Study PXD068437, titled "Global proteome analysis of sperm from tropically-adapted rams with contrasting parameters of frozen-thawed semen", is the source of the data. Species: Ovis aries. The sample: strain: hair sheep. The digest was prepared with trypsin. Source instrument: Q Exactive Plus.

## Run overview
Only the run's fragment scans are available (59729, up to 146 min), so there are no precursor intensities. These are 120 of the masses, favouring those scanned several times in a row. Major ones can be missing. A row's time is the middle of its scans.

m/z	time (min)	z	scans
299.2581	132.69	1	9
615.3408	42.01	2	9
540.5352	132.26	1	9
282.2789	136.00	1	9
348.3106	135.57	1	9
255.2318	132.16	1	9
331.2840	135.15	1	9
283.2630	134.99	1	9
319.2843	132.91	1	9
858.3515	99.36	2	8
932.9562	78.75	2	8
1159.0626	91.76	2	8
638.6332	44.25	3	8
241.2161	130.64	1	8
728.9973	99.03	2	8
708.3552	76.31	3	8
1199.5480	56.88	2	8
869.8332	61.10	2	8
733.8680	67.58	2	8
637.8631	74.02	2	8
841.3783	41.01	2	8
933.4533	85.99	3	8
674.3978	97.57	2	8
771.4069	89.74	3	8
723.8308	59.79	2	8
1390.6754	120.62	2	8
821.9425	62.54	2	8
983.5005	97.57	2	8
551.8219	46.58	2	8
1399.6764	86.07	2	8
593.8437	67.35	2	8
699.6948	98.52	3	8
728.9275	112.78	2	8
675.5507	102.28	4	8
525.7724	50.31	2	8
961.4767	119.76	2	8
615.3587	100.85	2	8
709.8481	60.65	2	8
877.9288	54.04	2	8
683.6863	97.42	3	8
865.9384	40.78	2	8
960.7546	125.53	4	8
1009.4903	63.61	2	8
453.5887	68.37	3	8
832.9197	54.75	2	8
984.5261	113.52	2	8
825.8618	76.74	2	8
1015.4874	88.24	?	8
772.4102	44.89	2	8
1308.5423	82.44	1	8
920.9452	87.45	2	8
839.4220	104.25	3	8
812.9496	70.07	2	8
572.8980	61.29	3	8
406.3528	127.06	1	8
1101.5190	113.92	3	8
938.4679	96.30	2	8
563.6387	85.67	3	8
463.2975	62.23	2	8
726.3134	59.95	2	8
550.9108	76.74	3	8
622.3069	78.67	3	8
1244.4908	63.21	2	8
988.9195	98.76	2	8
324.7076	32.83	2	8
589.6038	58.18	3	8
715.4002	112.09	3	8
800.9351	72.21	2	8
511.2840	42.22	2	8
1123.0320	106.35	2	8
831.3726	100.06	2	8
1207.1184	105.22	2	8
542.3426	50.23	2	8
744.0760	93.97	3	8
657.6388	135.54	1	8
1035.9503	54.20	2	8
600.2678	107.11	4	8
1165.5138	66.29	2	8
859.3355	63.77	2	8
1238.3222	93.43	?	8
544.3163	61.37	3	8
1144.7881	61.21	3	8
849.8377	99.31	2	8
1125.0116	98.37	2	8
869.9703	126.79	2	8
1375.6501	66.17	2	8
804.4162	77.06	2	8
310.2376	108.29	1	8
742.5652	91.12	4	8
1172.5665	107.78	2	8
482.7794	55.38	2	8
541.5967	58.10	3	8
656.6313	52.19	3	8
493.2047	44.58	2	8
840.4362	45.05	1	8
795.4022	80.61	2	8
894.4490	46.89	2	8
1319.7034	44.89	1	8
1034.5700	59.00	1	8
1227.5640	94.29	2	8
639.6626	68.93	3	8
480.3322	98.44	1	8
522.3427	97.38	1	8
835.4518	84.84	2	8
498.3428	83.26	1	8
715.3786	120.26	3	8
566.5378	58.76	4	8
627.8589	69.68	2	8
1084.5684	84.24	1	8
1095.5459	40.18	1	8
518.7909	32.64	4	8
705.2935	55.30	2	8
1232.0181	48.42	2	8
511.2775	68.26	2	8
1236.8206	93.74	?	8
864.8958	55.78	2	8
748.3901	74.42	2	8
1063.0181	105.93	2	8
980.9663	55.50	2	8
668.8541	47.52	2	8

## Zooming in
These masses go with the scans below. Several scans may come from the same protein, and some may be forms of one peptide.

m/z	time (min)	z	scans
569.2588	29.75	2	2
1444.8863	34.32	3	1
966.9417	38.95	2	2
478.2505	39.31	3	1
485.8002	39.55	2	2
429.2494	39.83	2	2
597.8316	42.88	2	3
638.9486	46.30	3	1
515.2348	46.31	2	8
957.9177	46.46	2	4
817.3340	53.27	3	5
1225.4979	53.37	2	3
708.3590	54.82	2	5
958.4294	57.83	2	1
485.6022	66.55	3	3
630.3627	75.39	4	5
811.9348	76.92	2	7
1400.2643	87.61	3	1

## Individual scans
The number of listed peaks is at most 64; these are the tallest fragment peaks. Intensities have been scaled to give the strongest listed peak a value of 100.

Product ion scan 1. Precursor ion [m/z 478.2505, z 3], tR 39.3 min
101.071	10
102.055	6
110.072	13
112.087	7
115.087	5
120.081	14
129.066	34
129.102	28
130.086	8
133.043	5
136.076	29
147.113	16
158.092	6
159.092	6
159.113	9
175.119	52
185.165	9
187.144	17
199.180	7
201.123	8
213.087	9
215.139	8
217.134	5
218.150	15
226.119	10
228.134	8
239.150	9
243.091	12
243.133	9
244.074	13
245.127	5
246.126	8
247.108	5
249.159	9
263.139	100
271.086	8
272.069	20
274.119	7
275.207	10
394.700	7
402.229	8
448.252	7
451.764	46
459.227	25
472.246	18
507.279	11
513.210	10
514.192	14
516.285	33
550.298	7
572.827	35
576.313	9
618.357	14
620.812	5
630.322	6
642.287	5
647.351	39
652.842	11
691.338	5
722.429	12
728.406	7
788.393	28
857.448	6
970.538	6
Identified fragments:
  175.12 y1
  451.76 y7 2+
  647.35 y5
  572.83 y9 2+
  516.29 y8 2+
  272.07 b2-NH3
  472.25 p-H2O 3+
  514.19 b4-NH3
  120.08 imm. F
  652.84 y10 2+
  507.28 y8-H2O 2+
  513.21 b4-H2O
  101.07 a1
  271.09 b2-H2O
  402.23 y6 2+
  112.09 imm. R-NH3
  550.30 y4
  630.32 y5-NH3
  102.06 imm. E
  158.09 y1-NH3
  133.04 imm. C(cam)
  620.81 b10-H2O 2+
Sequence: QC(cam)LEVRPFIDR (0.99)
Protein: ADAM metallopeptidase domain 32 (ADAM32, A0AC11CEP7)

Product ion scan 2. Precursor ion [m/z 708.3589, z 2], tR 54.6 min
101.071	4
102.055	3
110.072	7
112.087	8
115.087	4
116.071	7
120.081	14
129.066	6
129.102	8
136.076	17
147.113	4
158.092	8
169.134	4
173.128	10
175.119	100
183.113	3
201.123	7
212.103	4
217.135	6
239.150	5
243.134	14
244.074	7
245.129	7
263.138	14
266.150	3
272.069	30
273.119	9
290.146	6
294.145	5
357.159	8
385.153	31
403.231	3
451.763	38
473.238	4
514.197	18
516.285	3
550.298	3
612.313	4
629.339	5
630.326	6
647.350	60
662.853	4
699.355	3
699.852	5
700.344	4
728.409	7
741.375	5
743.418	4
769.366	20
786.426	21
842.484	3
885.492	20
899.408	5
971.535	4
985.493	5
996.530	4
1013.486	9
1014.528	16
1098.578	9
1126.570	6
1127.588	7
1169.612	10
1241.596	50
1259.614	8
Compared with scan 1, this peptide measures about 17.03 Da lighter. The peaks in common include that scan's y1, y4, y5, y7 2+ and y8 2+.
Identified fragments:
  175.12 y1
  647.35 y5
  1241.60 b10
  451.76 y7 2+
  385.15 b3
  272.07 b2
  786.43 y6-NH3
  769.37 b6
  885.49 y7-NH3
  514.20 b4
  1014.53 y8-NH3
  120.08 imm. F
  243.13 internal LE
  1013.49 b8
  1098.58 a9
  273.12 y2-NH3
  357.16 a3
  112.09 imm. R-NH3
  158.09 y1-NH3
  245.13 internal PF
  244.07 a2
  217.14 internal PF-CO
  630.33 y5-NH3
  1126.57 b9
  290.15 y2
  699.85 p-H2O 2+ M+1
  741.38 a6
  985.49 a8
  629.34 y5-H2O
  473.24 internal PFID
  101.07 imm. Q
  699.36 p-H2O 2+
  403.23 y3
  102.06 imm. E
  550.30 y4
  516.29 y8 2+
Sequence: (pyro)-QC(cam)LEVRPFIDR (0.99)
Protein: ADAM metallopeptidase domain 32 (ADAM32, A0AC11CEP7)

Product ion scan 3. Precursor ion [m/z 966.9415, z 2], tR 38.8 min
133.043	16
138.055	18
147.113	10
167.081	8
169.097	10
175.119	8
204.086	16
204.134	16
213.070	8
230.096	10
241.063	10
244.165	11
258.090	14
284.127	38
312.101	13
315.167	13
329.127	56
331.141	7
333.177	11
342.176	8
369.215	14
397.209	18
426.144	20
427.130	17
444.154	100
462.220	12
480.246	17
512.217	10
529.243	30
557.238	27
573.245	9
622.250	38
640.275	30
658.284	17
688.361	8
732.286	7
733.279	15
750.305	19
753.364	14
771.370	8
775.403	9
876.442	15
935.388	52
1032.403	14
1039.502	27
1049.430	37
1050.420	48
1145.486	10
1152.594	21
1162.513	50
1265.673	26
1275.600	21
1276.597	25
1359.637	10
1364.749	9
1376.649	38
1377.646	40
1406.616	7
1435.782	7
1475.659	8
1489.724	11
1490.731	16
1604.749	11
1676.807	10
Identified fragments:
  444.15 b4
  329.13 b3
  935.39 y8
  1162.51 y10
  1377.65 y12 M+1
  1376.65 y12
  622.25 y5
  1049.43 y9
  640.28 b6-H2O
  529.24 a5
  557.24 b5
  1276.60 y11 M+1
  1275.60 y11
  426.14 b4-H2O
  750.31 y6
  397.21 internal PADI
  658.28 b6
  204.13 y2
  1490.73 y13 M+1
  133.04 a1
  733.28 y6-NH3
  258.09 b2
  753.36 b7-H2O
  1032.40 y9-NH3
  315.17 y3-H2O
  462.22 y4
  1604.75 y14
  1489.72 y13
  333.18 y3
  1145.49 y10-NH3
  147.11 y1
  169.10 internal PA
  230.10 a2
  573.25 y10-NH3 2+
  771.37 b7
Sequence: C(cam)PADITILNGQQC(cam)EEGK (0.99)
Protein: ADAM metallopeptidase domain 32 (ADAM32, A0AC11CEP7)

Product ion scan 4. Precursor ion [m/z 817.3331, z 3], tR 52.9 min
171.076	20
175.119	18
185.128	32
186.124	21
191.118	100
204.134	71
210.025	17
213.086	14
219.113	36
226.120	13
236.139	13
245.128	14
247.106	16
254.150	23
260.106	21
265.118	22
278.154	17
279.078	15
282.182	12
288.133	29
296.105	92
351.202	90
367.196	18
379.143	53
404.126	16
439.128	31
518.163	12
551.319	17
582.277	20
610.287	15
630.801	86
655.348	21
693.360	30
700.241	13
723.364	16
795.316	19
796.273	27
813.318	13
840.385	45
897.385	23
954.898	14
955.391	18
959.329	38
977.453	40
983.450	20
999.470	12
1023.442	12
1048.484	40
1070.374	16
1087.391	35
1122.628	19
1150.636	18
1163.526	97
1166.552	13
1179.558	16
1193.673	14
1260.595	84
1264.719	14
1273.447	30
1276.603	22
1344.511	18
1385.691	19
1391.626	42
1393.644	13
Identified fragments:
  191.12 a2
  1163.53 y10
  351.20 y3
  204.13 y2
  379.14 b3
  840.39 y7
  1391.63 y12
  1048.48 y9
  977.45 y8
  219.11 b2
  439.13 internal C(cam)YD
  897.39 y16 2+
  1276.60 y11
  186.12 y2-H2O
  955.39 y17 2+ M+1
  551.32 y5
  404.13 internal C(cam)QD
  954.90 y17 2+
Sequence: AFC(cam)YDGGC(cam)QDIDAHC(cam)ESIFGK (0.99)
Protein: ADAM metallopeptidase domain 32 (ADAM32, A0AC11CEP7)

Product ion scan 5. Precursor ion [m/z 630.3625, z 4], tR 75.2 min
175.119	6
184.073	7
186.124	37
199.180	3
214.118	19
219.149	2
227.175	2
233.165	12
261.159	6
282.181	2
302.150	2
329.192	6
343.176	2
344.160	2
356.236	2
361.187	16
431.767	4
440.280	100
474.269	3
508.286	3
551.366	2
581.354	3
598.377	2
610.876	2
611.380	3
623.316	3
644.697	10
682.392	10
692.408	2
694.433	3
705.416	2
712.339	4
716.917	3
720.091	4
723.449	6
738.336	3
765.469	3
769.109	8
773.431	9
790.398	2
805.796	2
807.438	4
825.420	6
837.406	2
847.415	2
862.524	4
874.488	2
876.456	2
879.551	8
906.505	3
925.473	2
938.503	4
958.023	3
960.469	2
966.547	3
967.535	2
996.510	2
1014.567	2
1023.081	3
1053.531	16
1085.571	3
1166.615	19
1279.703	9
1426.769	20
Identified fragments:
  440.28 y8 2+
  186.12 a2
  214.12 b2
  361.19 b3
  233.17 internal FI-CO
  682.39 y19 3+
  644.70 y18 3+
  879.55 y8
  769.11 y21 3+
  261.16 internal FI
  175.12 y1
  329.19 y3
  862.52 y8-NH3
  720.09 y20 3+
  431.77 y8-NH3 2+
  1023.08 y19 2+
  694.43 y6-NH3
  765.47 y7-NH3
  966.55 y18 2+
  581.35 y5-NH3
  199.18 internal II-CO
  474.27 b4
  716.92 y13 2+
  958.02 y18-NH3 2+
  611.38 y11 2+ M+1
  610.88 y11 2+
  551.37 internal PAILR
  1014.57 y19-NH3 2+
  598.38 y5
  343.18 b3-H2O
  227.18 internal II
  282.18 internal PAI
  344.16 b3-NH3
  356.24 y6 2+
Sequence: NVFIIGATNRPDIIDPAILRPGR (0.99)
Protein: Transitional endoplasmic reticulum ATPase (JEQ12_009071, A0A6P7DNP3)

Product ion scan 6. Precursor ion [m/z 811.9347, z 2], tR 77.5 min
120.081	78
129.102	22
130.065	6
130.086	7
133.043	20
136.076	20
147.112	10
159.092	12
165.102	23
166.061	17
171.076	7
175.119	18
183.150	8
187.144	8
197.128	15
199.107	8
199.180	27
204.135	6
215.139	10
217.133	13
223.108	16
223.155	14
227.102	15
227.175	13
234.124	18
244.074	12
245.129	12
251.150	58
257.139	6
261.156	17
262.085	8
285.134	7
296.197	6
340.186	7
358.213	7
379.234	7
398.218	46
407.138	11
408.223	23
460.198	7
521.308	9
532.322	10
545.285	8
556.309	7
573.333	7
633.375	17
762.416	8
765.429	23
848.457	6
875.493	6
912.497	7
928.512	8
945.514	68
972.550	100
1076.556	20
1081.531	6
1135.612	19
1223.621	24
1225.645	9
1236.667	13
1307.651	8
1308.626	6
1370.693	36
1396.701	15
Identified fragments:
  972.55 y8
  120.08 imm. F
  199.18 a2
  133.04 imm. C(cam)
  136.08 imm. Y
  1135.61 y9
  175.12 y1
  633.38 y5
  1396.70 y11
  1236.67 y10
  227.18 b2
  532.32 y4
  762.42 y6
  340.19 internal PLE
  358.21 internal PFL
  875.49 y7
Sequence: LIC(cam)TYPLETPFLR (0.99)
Protein: ADAM metallopeptidase domain 32 (ADAM32, A0AC11CEP7)

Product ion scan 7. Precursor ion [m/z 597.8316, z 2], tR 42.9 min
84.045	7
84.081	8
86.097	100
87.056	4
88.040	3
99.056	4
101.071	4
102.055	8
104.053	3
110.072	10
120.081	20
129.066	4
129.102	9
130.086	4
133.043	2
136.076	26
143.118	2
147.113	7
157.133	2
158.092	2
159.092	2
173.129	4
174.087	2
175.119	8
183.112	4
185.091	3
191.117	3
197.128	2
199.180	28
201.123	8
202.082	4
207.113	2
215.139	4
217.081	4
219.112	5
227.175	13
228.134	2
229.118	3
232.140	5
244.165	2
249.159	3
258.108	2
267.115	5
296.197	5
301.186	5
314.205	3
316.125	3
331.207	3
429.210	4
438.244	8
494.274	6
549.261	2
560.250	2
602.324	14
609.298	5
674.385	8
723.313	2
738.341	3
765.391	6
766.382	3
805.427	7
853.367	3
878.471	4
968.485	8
Identified fragments:
  86.10 imm. L/I
  199.18 a2
  136.08 imm. Y
  227.18 b2
  129.10 y1-H2O
  968.49 y8
  674.39 y6
  84.08 imm. K-NH3
  147.11 y1
  805.43 y7
  87.06 imm. N
  202.08 internal SN
  130.09 y1-NH3
  429.21 internal SNNL
  316.13 internal SNN
  104.05 imm. M
  228.13 internal NL
  174.09 internal SN-CO
Sequence: ILYMSNNLVK (0.90)
Protein: Dynein axonemal light chain 1 (JEQ12_018452, A0A6P3E811)

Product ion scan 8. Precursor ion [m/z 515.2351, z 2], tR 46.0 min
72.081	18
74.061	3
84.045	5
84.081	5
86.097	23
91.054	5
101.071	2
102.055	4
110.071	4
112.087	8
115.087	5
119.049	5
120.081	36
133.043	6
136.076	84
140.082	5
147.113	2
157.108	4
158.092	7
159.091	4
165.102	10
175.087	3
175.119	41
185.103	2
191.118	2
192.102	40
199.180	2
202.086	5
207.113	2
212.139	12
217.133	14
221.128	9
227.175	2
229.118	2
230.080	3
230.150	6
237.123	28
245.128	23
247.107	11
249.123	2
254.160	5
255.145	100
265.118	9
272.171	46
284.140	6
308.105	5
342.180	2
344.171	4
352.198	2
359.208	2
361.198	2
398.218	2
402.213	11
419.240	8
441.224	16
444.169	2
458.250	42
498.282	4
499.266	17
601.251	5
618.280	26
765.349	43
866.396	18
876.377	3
Identified fragments:
  136.08 imm. Y
  765.35 y5
  458.25 y3
  175.12 y1
  120.08 imm. F
  237.12 a2
  618.28 y4
  866.40 y6
  441.22 y3-NH3
  247.11 b2-H2O
  221.13 internal TF-CO
  265.12 b2
  112.09 imm. R-NH3
  158.09 y1-NH3
  133.04 imm. C(cam)
  284.14 internal PW
  308.11 internal FC(cam)
  601.25 y4-NH3
  159.09 imm. W
  157.11 y1-H2O
  344.17 y2-NH3
  74.06 imm. T
  361.20 y2
  249.12 internal TF
  444.17 internal C(cam)PW
Sequence: YTFC(cam)PWR (0.99)
Protein: ADAM metallopeptidase domain 32 (ADAM32, A0AC11CEP7)

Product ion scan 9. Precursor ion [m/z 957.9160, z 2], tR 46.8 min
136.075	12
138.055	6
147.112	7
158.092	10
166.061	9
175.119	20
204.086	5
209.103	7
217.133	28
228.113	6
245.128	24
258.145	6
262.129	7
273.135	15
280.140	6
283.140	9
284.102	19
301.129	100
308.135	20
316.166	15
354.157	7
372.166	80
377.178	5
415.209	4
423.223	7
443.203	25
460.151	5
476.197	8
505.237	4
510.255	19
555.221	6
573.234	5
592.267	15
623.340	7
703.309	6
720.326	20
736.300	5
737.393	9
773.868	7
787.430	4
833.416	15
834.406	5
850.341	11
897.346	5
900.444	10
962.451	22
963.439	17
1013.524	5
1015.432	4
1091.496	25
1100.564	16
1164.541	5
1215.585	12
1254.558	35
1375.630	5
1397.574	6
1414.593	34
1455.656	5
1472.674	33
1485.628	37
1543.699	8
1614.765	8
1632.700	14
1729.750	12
Identified fragments:
  1485.63 y12
  1254.56 y10
  1414.59 y11
  1091.50 y9
  962.45 y8
  175.12 y1
  720.33 y6
  592.27 y5
  833.42 y7
  316.17 internal APF
  1632.70 y13
  1729.75 y14
  136.08 imm. Y
  158.09 a2
  283.14 b3
  476.20 internal PFAC(cam)
  1397.57 y11-NH3
  377.18 y3
  505.24 y4
Sequence: NAPFAC(cam)YEEIQSQSDR (0.99)
Protein: ADAM metallopeptidase domain 32 (ADAM32, A0AC11CEP7)

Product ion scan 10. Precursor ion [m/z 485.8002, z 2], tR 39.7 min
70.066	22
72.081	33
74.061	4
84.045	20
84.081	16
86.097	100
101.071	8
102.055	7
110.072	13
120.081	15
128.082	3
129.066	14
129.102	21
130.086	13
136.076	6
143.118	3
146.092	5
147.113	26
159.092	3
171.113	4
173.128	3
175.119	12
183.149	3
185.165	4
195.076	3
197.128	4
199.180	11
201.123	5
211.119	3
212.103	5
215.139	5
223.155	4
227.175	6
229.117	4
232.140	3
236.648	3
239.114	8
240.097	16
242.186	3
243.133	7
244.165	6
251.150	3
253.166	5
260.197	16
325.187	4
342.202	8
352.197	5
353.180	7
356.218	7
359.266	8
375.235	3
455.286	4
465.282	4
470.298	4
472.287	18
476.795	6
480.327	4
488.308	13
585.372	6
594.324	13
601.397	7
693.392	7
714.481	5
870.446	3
Identified fragments:
  86.10 imm. L/I
  72.08 imm. V
  147.11 y1
  70.07 imm. P
  129.10 y1-H2O
  84.08 imm. K-NH3
  260.20 y2
  130.09 y1-NH3
  594.32 b6-H2O
  359.27 y3
  693.39 b7-H2O
  476.80 p-H2O 2+
  201.12 internal LD-CO
  197.13 internal PV
  74.06 imm. T
  229.12 internal LD
  242.19 b2
Sequence: KLDGTPVIK (0.30)
Protein: Dynein axonemal light chain 1 (JEQ12_018452, A0A6P3E811), if the peptide is right

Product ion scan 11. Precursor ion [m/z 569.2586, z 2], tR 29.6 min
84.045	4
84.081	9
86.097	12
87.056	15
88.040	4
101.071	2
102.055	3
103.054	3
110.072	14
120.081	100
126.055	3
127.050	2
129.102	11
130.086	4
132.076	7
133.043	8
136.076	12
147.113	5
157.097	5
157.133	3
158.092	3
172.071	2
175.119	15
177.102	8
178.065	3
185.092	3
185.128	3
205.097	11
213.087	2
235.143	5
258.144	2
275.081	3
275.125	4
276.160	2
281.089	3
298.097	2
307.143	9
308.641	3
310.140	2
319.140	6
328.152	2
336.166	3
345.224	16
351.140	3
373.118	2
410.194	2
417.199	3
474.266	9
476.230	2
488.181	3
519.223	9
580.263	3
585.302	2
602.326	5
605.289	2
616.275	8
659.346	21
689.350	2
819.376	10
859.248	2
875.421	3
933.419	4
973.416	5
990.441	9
Identified fragments:
  120.08 imm. F
  659.35 y6
  345.22 y3
  175.12 y1
  87.06 imm. N
  86.10 imm. L/I
  205.10 b2
  819.38 y7
  474.27 y4
  990.44 y9
  177.10 a2
  133.04 imm. C(cam)
  319.14 b3
  973.42 y9-NH3
  602.33 y5
  933.42 y8
  84.05 imm. E-H2O
  275.08 internal NC(cam)
  158.09 y1-NH3
  102.06 imm. E
  172.07 internal GN
  101.07 imm. Q
  585.30 y5-NH3
  410.19 y7 2+
Sequence: FGNC(cam)GQEGLR (0.99)
Protein: ADAM metallopeptidase domain 32 (ADAM32, A0AC11CEP7)

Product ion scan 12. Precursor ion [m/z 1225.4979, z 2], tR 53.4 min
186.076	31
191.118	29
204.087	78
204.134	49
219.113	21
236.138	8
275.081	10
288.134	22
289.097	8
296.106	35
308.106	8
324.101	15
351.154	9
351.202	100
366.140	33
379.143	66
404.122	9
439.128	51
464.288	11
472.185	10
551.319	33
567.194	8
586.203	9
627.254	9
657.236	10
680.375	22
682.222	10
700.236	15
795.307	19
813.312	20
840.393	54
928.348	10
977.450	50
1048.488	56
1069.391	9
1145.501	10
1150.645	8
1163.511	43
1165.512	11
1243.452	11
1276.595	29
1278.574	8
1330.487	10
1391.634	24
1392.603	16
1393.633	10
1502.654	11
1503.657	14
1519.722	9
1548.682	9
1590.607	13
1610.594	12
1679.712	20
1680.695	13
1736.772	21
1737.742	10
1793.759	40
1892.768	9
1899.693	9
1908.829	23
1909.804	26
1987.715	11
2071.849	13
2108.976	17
Same neutral mass as scan 4, at another charge and at about the same time. The peaks in common include that scan's y3, y5, y7, y8, y9, y10, y11 and y12.
Identified fragments:
  351.20 y3
  379.14 b3
  1048.49 y9
  840.39 y7
  439.13 internal C(cam)YD
  977.45 y8
  204.13 y2
  1163.51 y10
  1793.76 y16
  296.11 internal C(cam)Y-CO
  551.32 y5
  191.12 a2
  1276.60 y11
  1391.63 y12
  219.11 b2
  1679.71 y14
  324.10 internal C(cam)Y
  1503.66 y13-NH3 M+1
  2071.85 y18
  1610.59 b14
  1502.65 y13-NH3
  464.29 y4
  275.08 internal GGC(cam)
  1145.50 y10-H2O
  657.24 b5
  404.12 internal C(cam)QD
  308.11 internal FC(cam)
  289.10 internal C(cam)Q
Sequence: AFC(cam)YDGGC(cam)QDIDAHC(cam)ESIFGK (0.99)
Protein: ADAM metallopeptidase domain 32 (ADAM32, A0AC11CEP7)

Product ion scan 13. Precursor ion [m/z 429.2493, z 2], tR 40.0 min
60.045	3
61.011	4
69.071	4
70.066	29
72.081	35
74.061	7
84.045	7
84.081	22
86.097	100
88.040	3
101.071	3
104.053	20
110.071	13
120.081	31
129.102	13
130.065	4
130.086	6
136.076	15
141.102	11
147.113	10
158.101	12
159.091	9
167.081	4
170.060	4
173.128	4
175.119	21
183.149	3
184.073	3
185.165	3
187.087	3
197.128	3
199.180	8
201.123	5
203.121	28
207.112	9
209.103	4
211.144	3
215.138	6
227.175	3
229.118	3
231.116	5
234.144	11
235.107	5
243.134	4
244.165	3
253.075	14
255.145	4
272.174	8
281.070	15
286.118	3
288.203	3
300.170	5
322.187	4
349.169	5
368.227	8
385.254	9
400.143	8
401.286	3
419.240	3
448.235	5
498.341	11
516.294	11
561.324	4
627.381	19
Identified fragments:
  86.10 imm. L/I
  72.08 imm. V
  70.07 imm. P
  203.12 a2
  175.12 y1
  104.05 imm. M
  627.38 y5
  498.34 y4
  385.25 y3
  368.23 y3-NH3
  84.05 imm. E-H2O
  215.14 internal EL-CO
  201.12 internal VE-CO
  231.12 b2
  243.13 internal EL
  288.20 y2
  211.14 internal LP
  183.15 internal LP-CO
  229.12 internal VE
Sequence: MVELPLR (0.75)
Protein: Transitional endoplasmic reticulum ATPase (JEQ12_009071, A0A6P7DNP3), if the peptide is right

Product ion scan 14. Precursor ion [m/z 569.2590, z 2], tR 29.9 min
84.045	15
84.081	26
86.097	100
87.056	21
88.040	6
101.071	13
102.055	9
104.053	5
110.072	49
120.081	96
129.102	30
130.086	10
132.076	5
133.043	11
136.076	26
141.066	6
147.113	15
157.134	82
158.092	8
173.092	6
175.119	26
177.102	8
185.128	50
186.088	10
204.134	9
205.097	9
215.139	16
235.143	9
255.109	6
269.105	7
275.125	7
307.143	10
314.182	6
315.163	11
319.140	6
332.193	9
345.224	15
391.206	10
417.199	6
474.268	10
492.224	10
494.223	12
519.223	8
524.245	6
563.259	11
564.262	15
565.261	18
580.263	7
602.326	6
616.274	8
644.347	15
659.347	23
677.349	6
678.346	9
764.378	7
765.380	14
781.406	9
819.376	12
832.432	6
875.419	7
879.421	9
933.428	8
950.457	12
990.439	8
Same precursor as scan 11 and at about the same time. Recurring here: that scan's y1, y3, y4, y5, y6, y7, y8 and y9.
Identified fragments:
  86.10 imm. L/I
  120.08 imm. F
  175.12 y1
  659.35 y6
  87.06 imm. N
  345.22 y3
  84.05 imm. E-H2O
  101.07 imm. Q
  819.38 y7
  133.04 imm. C(cam)
  474.27 y4
  205.10 b2
  102.06 imm. E
  990.44 y9
  933.43 y8
  158.09 y1-NH3
  177.10 a2
  319.14 b3
  602.33 y5
Sequence: FGNC(cam)GQEGLR (0.99)
Protein: ADAM metallopeptidase domain 32 (ADAM32, A0AC11CEP7)

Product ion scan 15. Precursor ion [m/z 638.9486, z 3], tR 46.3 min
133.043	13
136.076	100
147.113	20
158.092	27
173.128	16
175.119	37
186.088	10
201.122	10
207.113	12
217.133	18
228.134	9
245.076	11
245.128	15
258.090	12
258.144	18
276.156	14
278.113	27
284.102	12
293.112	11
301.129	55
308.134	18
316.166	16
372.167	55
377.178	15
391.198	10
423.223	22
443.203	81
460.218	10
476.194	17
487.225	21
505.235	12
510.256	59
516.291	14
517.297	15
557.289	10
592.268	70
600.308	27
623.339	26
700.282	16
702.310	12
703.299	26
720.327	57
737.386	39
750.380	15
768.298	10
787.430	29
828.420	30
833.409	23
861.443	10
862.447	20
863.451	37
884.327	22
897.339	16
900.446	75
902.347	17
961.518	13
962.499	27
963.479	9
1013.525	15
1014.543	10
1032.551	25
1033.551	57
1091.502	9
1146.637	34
The same neutral mass as scan 9, in a different charge state and at about the same time. Recurring here: that scan's y1, y3, y4, y5, y6, y7 and y9.
Identified fragments:
  136.08 imm. Y
  592.27 y5
  720.33 y6
  175.12 y1
  158.09 a2
  703.30 y6-NH3
  833.41 y7
  487.23 y4-H2O
  476.19 internal PFAC(cam)
  316.17 internal APF
  377.18 y3
  133.04 imm. C(cam)
  505.24 y4
  702.31 y6-H2O
  768.30 internal PFAC(cam)YE
  186.09 b2
  1091.50 y9
Sequence: NAPFAC(cam)YEEIQSQSDR (0.99)
Protein: ADAM metallopeptidase domain 32 (ADAM32, A0AC11CEP7)
Likely also present: YHAAPC(cam)NSIYNISFEK (3+, m/z 638.63): y1 147.11, y2 276.16, b2 301.13, b3 372.17, y3 423.22, b4 443.20, y4 510.26, y5 623.34, b6 700.28, y6 737.39, y7 900.45, y8 1013.53

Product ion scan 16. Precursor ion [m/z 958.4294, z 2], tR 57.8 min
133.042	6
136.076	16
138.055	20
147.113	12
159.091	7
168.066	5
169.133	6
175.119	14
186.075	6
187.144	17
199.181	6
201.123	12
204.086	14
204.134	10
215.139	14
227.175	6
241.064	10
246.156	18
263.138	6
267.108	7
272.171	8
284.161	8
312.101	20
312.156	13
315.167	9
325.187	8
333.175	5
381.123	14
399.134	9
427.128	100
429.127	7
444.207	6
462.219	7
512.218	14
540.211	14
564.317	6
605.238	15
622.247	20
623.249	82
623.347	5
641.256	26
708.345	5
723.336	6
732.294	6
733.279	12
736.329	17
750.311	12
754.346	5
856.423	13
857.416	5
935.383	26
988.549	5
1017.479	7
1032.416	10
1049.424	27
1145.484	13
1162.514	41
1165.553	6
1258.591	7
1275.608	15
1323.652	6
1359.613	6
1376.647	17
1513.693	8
Compared with scan 3, the neutral mass is about 17.02 Da lighter. Shared peaks include that scan's y4, y5, y6, y8, y9, y10, y11 and y12. Moved by the same mass: scan 3's b2 to 241.06, b3 to 312.10, b4 to 427.13, b5 to 540.21, b6 to 641.26.
Identified fragments:
  427.13 b4
  623.25 b6-H2O
  1162.51 y10
  1049.42 y9
  641.26 b6
  935.38 y8
  312.10 b3
  622.25 y5
  1376.65 y12
  187.14 internal IT-CO
  736.33 b7-H2O
  1275.61 y11
  540.21 b5
  215.14 internal IT
  512.22 a5
  1145.48 y10-NH3
  750.31 y6
  147.11 y1
  733.28 y6-NH3
  1032.42 y9-NH3
  241.06 b2
  204.13 y2
  399.13 a4
  315.17 y3-H2O
  1258.59 y11-NH3
  462.22 y4
  732.29 y6-H2O
  1359.61 y12-NH3
  199.18 internal IL-CO
  444.21 y4-H2O
  227.18 internal IL
  133.04 imm. C(cam)
  754.35 b7
  333.18 y3
Sequence: C(pyrocam)PADITILNGQQC(cam)EEGK (0.75)
Protein: ADAM metallopeptidase domain 32 (ADAM32, A0AC11CEP7), if the peptide is right

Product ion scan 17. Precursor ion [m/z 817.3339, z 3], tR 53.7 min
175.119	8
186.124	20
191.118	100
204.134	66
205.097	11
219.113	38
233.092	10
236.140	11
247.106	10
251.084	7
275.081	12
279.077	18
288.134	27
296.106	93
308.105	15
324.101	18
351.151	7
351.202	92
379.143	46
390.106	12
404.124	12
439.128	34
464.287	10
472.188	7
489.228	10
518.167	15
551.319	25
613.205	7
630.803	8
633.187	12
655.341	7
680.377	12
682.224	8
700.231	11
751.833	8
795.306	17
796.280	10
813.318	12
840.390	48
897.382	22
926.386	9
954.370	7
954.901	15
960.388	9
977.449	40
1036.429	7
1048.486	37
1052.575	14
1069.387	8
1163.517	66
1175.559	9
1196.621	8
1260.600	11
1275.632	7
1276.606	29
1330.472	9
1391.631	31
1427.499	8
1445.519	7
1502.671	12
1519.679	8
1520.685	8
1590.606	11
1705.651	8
Same neutral mass as scan 12, at another charge and at about the same time. The peaks in common include that scan's y4, y5, y7, y8, y9, y10, y11 and y12.
Identified fragments:
  191.12 a2
  296.11 internal C(cam)Y-CO
  351.20 y3
  1163.52 y10
  204.13 y2
  840.39 y7
  379.14 b3
  977.45 y8
  219.11 b2
  1048.49 y9
  439.13 internal C(cam)YD
  1391.63 y12
  1276.61 y11
  551.32 y5
  897.38 y16 2+
  186.12 y2-H2O
  324.10 internal C(cam)Y
  954.90 y17 2+
  308.11 internal FC(cam)
  390.11 internal DGGC(cam)
  275.08 internal GGC(cam)
  404.12 internal C(cam)QD
  205.10 internal FG
  464.29 y4
  489.23 y8 2+
  1520.69 y13 M+1
  751.83 y13-NH3 2+
  1519.68 y13
  1036.43 y18 2+
  351.15 a3
Sequence: AFC(cam)YDGGC(cam)QDIDAHC(cam)ESIFGK (0.99)
Protein: ADAM metallopeptidase domain 32 (ADAM32, A0AC11CEP7)

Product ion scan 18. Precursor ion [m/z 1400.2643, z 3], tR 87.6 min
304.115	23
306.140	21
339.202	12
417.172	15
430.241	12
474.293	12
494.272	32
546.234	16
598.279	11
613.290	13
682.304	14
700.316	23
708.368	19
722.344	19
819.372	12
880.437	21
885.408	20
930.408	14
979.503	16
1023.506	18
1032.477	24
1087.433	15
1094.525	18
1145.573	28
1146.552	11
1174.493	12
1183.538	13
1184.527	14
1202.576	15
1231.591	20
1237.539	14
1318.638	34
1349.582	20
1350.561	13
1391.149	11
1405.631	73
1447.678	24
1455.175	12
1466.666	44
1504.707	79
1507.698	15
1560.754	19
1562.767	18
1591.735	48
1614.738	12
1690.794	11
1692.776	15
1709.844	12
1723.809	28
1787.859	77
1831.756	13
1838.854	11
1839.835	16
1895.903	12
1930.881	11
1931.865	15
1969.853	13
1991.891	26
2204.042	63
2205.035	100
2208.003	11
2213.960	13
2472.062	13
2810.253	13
Identified fragments: no ion series assigned
Sequence: unknown

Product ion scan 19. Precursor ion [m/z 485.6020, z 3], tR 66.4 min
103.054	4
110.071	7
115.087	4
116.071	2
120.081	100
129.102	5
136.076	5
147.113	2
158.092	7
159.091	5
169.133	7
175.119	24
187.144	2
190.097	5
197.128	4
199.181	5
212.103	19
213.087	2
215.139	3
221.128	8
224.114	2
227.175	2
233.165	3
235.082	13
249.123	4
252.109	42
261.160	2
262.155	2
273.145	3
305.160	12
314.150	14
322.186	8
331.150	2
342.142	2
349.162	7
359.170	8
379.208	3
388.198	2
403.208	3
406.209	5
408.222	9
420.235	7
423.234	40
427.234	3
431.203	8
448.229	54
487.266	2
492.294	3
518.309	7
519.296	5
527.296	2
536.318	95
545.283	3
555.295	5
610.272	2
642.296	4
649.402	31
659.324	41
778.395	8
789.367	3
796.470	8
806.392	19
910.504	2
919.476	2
Identified fragments: no ion series assigned
Sequence: unknown

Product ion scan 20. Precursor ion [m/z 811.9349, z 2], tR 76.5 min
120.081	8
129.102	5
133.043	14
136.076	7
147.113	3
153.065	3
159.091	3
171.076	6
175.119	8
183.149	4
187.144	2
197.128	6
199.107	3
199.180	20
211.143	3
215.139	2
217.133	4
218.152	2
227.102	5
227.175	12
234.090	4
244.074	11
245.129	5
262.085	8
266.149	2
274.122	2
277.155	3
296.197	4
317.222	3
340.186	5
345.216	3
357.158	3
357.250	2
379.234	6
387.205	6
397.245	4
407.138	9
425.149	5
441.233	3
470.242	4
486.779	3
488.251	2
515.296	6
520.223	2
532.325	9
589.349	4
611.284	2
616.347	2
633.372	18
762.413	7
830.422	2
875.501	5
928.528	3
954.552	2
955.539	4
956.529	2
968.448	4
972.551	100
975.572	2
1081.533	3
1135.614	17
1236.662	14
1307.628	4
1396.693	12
The same precursor as scan 6. Shared peaks include that scan's y4, y5, y6, y7, y8, y9, y10 and y11.
Identified fragments:
  972.55 y8
  199.18 a2
  633.37 y5
  1135.61 y9
  1236.66 y10
  133.04 imm. C(cam)
  227.18 b2
  1396.69 y11
  244.07 internal C(cam)T-H2O
  407.14 internal C(cam)TY-H2O
  532.33 y4
  262.09 internal C(cam)T
  175.12 y1
  120.08 imm. F
  762.41 y6
  136.08 imm. Y
  515.30 y4-NH3
  387.21 b3
  245.13 internal PF
  875.50 y7
  425.15 internal C(cam)TY
  340.19 internal PLE
  234.09 internal C(cam)T-CO
  183.15 internal PL-CO
  217.13 internal PF-CO
  470.24 b4-H2O
  441.23 internal PLET
  211.14 internal PL
  199.11 internal TP
  486.78 y8 2+
  616.35 y5-NH3
  488.25 b4
  274.12 internal IC(cam)
Sequence: LIC(cam)TYPLETPFLR (0.99)
Protein: ADAM metallopeptidase domain 32 (ADAM32, A0AC11CEP7)

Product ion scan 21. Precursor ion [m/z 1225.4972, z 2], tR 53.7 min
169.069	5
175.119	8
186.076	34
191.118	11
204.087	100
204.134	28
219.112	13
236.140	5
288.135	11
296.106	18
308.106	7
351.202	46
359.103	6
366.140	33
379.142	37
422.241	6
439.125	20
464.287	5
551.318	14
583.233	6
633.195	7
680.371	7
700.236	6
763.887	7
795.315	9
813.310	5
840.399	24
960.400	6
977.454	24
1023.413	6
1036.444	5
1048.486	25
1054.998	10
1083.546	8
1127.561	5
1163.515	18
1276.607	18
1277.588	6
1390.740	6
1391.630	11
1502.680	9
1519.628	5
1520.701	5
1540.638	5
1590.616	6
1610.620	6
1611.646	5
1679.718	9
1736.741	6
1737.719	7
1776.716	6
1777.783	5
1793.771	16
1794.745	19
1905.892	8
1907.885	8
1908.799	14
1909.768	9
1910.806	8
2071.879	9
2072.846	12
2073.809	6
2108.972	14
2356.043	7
Same neutral mass as scan 17, at another charge and at about the same time. Recurring here: that scan's y5, y7, y8, y9, y10, y11, y12 and y18 2+.
Identified fragments:
  351.20 y3
  379.14 b3
  204.13 y2
  1048.49 y9
  840.40 y7
  977.45 y8
  1163.52 y10
  1276.61 y11
  1793.77 y16
  1908.80 y17
  551.32 y5
  219.11 b2
  191.12 a2
  1391.63 y12
  1502.68 y13-NH3
  2071.88 y18
  1679.72 y14
  308.11 internal FC(cam)
  680.37 y6
  1610.62 b14
  1736.74 y15
  1776.72 y16-NH3
  464.29 y4
  1036.44 y18 2+
Sequence: AFC(cam)YDGGC(cam)QDIDAHC(cam)ESIFGK (0.99)
Protein: ADAM metallopeptidase domain 32 (ADAM32, A0AC11CEP7)

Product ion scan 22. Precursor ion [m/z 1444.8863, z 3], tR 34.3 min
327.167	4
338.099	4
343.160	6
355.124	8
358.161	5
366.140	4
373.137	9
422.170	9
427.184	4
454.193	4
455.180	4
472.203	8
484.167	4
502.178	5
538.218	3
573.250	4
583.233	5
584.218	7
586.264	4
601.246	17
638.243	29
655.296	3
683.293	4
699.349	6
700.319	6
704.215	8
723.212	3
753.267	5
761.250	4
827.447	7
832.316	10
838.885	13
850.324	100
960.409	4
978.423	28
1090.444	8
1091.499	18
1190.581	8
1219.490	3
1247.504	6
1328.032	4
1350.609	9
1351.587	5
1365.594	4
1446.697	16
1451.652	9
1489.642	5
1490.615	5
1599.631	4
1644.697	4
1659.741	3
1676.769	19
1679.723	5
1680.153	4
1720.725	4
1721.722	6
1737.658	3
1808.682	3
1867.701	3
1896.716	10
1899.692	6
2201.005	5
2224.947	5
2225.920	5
Identified fragments:
  850.32 y7
  638.24 y5
  978.42 y8
  1676.77 y14
  1091.50 y9
  601.25 b5
  838.89 y14 2+
  832.32 y7-H2O
  373.14 internal EEN
  422.17 y3
  1350.61 y11
  1451.65 y12
  355.12 internal EEN-H2O
  1190.58 y10
  472.20 b4
  704.22 internal PDSEC(cam)D
  584.22 b5-NH3
  700.32 b6
  1247.50 y21 2+
  699.35 internal PQTC(cam)VL
  343.16 internal NEV
  358.16 b3
  753.27 y6
  583.23 b5-H2O
  502.18 internal EENE
  2224.95 y18
  960.41 y8-H2O
  586.26 internal PQTC(cam)V
  455.18 b4-NH3
  327.17 internal PQT
  683.29 b6-NH3
  573.25 a5
  454.19 b4-H2O
  1599.63 y27 2+
  1659.74 y14-NH3
  1808.68 y30-NH3 2+
Sequence: VEENEVC(cam)DC(cam)GTEEQC(cam)GPDNC(cam)C(cam)NPQTC(cam)VLKPDSEC(cam)DK (0.90)
Protein: ADAM metallopeptidase domain 32 (ADAM32, A0AC11CEP7)

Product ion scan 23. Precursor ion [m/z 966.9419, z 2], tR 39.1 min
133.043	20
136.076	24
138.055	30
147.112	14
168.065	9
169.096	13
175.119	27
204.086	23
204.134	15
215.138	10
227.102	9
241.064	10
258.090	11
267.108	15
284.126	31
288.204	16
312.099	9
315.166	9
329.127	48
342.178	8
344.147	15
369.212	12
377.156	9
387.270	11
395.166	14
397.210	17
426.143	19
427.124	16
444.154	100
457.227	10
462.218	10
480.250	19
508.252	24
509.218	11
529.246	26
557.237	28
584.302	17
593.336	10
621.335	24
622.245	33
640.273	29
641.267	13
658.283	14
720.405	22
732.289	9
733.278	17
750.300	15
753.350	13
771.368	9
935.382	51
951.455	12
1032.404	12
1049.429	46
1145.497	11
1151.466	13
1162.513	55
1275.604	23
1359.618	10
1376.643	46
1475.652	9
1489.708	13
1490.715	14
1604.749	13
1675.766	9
The same precursor as scan 3 and at about the same time. Shared peaks include that scan's y6, y8, y9, y10, y11, y12, y13 and y14.
Identified fragments:
  444.15 b4
  1162.51 y10
  935.38 y8
  329.13 b3
  1049.43 y9
  1376.64 y12
  622.25 y5
  640.27 b6-H2O
  557.24 b5
  529.25 a5
  1275.60 y11
  133.04 a1
  426.14 b4-H2O
  397.21 internal PADI
  733.28 y6-NH3
  204.13 y2
  750.30 y6
  147.11 y1
  658.28 b6
  1490.72 y13 M+1
  169.10 internal PA
  1604.75 y14
  1489.71 y13
  753.35 b7-H2O
  1032.40 y9-NH3
  1145.50 y10-NH3
  258.09 b2
  1359.62 y12-NH3
  462.22 y4
  215.14 internal IT
  771.37 b7
  315.17 y3-H2O
  732.29 y6-H2O
Sequence: C(cam)PADITILNGQQC(cam)EEGK (0.99)
Protein: ADAM metallopeptidase domain 32 (ADAM32, A0AC11CEP7)

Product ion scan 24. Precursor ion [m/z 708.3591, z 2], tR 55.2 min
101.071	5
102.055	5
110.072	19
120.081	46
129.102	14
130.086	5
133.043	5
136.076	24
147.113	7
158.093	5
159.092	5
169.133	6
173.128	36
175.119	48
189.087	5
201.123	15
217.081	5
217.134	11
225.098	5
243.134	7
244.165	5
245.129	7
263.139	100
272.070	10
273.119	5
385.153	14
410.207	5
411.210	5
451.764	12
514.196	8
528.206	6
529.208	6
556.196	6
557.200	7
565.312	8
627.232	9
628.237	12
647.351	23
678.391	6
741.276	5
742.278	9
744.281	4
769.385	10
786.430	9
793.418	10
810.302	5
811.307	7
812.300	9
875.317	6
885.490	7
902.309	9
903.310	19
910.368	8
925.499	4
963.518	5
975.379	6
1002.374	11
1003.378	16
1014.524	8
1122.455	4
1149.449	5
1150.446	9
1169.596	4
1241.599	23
Same precursor as scan 2. Shared peaks include that scan's b2, b3, b4, b10, y1, y5 and y7 2+.
Identified fragments:
  175.12 y1
  120.08 imm. F
  647.35 y5
  1241.60 b10
  385.15 b3
  451.76 y7 2+
  272.07 b2
  786.43 y6-NH3
  514.20 b4
  885.49 y7-NH3
  133.04 imm. C(cam)
  102.06 imm. E
  158.09 y1-NH3
  101.07 imm. Q
  273.12 y2-NH3
Sequence: (pyro)-QC(cam)LEVRPFIDR (0.99)
Protein: ADAM metallopeptidase domain 32 (ADAM32, A0AC11CEP7)

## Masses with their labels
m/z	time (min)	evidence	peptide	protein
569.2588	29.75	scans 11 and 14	FGNC(cam)GQEGLR	ADAM32
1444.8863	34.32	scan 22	VEENEVC(cam)DC(cam)GTEEQC(cam)GPDNC(cam)C(cam)NPQTC(cam)VLKPDSEC(cam)DK	ADAM32
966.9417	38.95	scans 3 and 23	C(cam)PADITILNGQQC(cam)EEGK	ADAM32
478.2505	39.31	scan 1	QC(cam)LEVRPFIDR	ADAM32
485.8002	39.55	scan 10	KLDGTPVIK (only a guess)	Dynein axonemal light chain 1 (A0A6P3E811), if the peptide is right
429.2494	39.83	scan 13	MVELPLR (uncertain)	Transitional endoplasmic reticulum ATPase (A0A6P7DNP3), if the peptide is right
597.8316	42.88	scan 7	ILYMSNNLVK	Dynein axonemal light chain 1 (A0A6P3E811)
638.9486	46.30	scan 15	NAPFAC(cam)YEEIQSQSDR	ADAM32
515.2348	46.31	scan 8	YTFC(cam)PWR	ADAM32
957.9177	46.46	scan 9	NAPFAC(cam)YEEIQSQSDR	ADAM32
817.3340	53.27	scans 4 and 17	AFC(cam)YDGGC(cam)QDIDAHC(cam)ESIFGK	ADAM32
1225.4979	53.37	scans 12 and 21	AFC(cam)YDGGC(cam)QDIDAHC(cam)ESIFGK	ADAM32
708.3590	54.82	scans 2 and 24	(pyro)-QC(cam)LEVRPFIDR	ADAM32
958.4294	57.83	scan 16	C(pyrocam)PADITILNGQQC(cam)EEGK (uncertain)	ADAM32, if the peptide is right
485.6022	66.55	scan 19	unknown	-
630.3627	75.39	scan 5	NVFIIGATNRPDIIDPAILRPGR	Transitional endoplasmic reticulum ATPase (A0A6P7DNP3)
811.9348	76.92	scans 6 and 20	LIC(cam)TYPLETPFLR	ADAM32
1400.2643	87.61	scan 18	unknown	-

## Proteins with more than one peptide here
- Scans 1, 2, 3, 4, 6, 8, 9, 11, 12, 14, 15, 17, 20, 21, 22, 23 and 24: 8 peptides of ADAM metallopeptidase domain 32 (ADAM32, A0AC11CEP7). These scans cover residues 401-436, 473-510, 514-546, 553-565 and 612-622 of its 756 residues. Scan 16 may belong here too.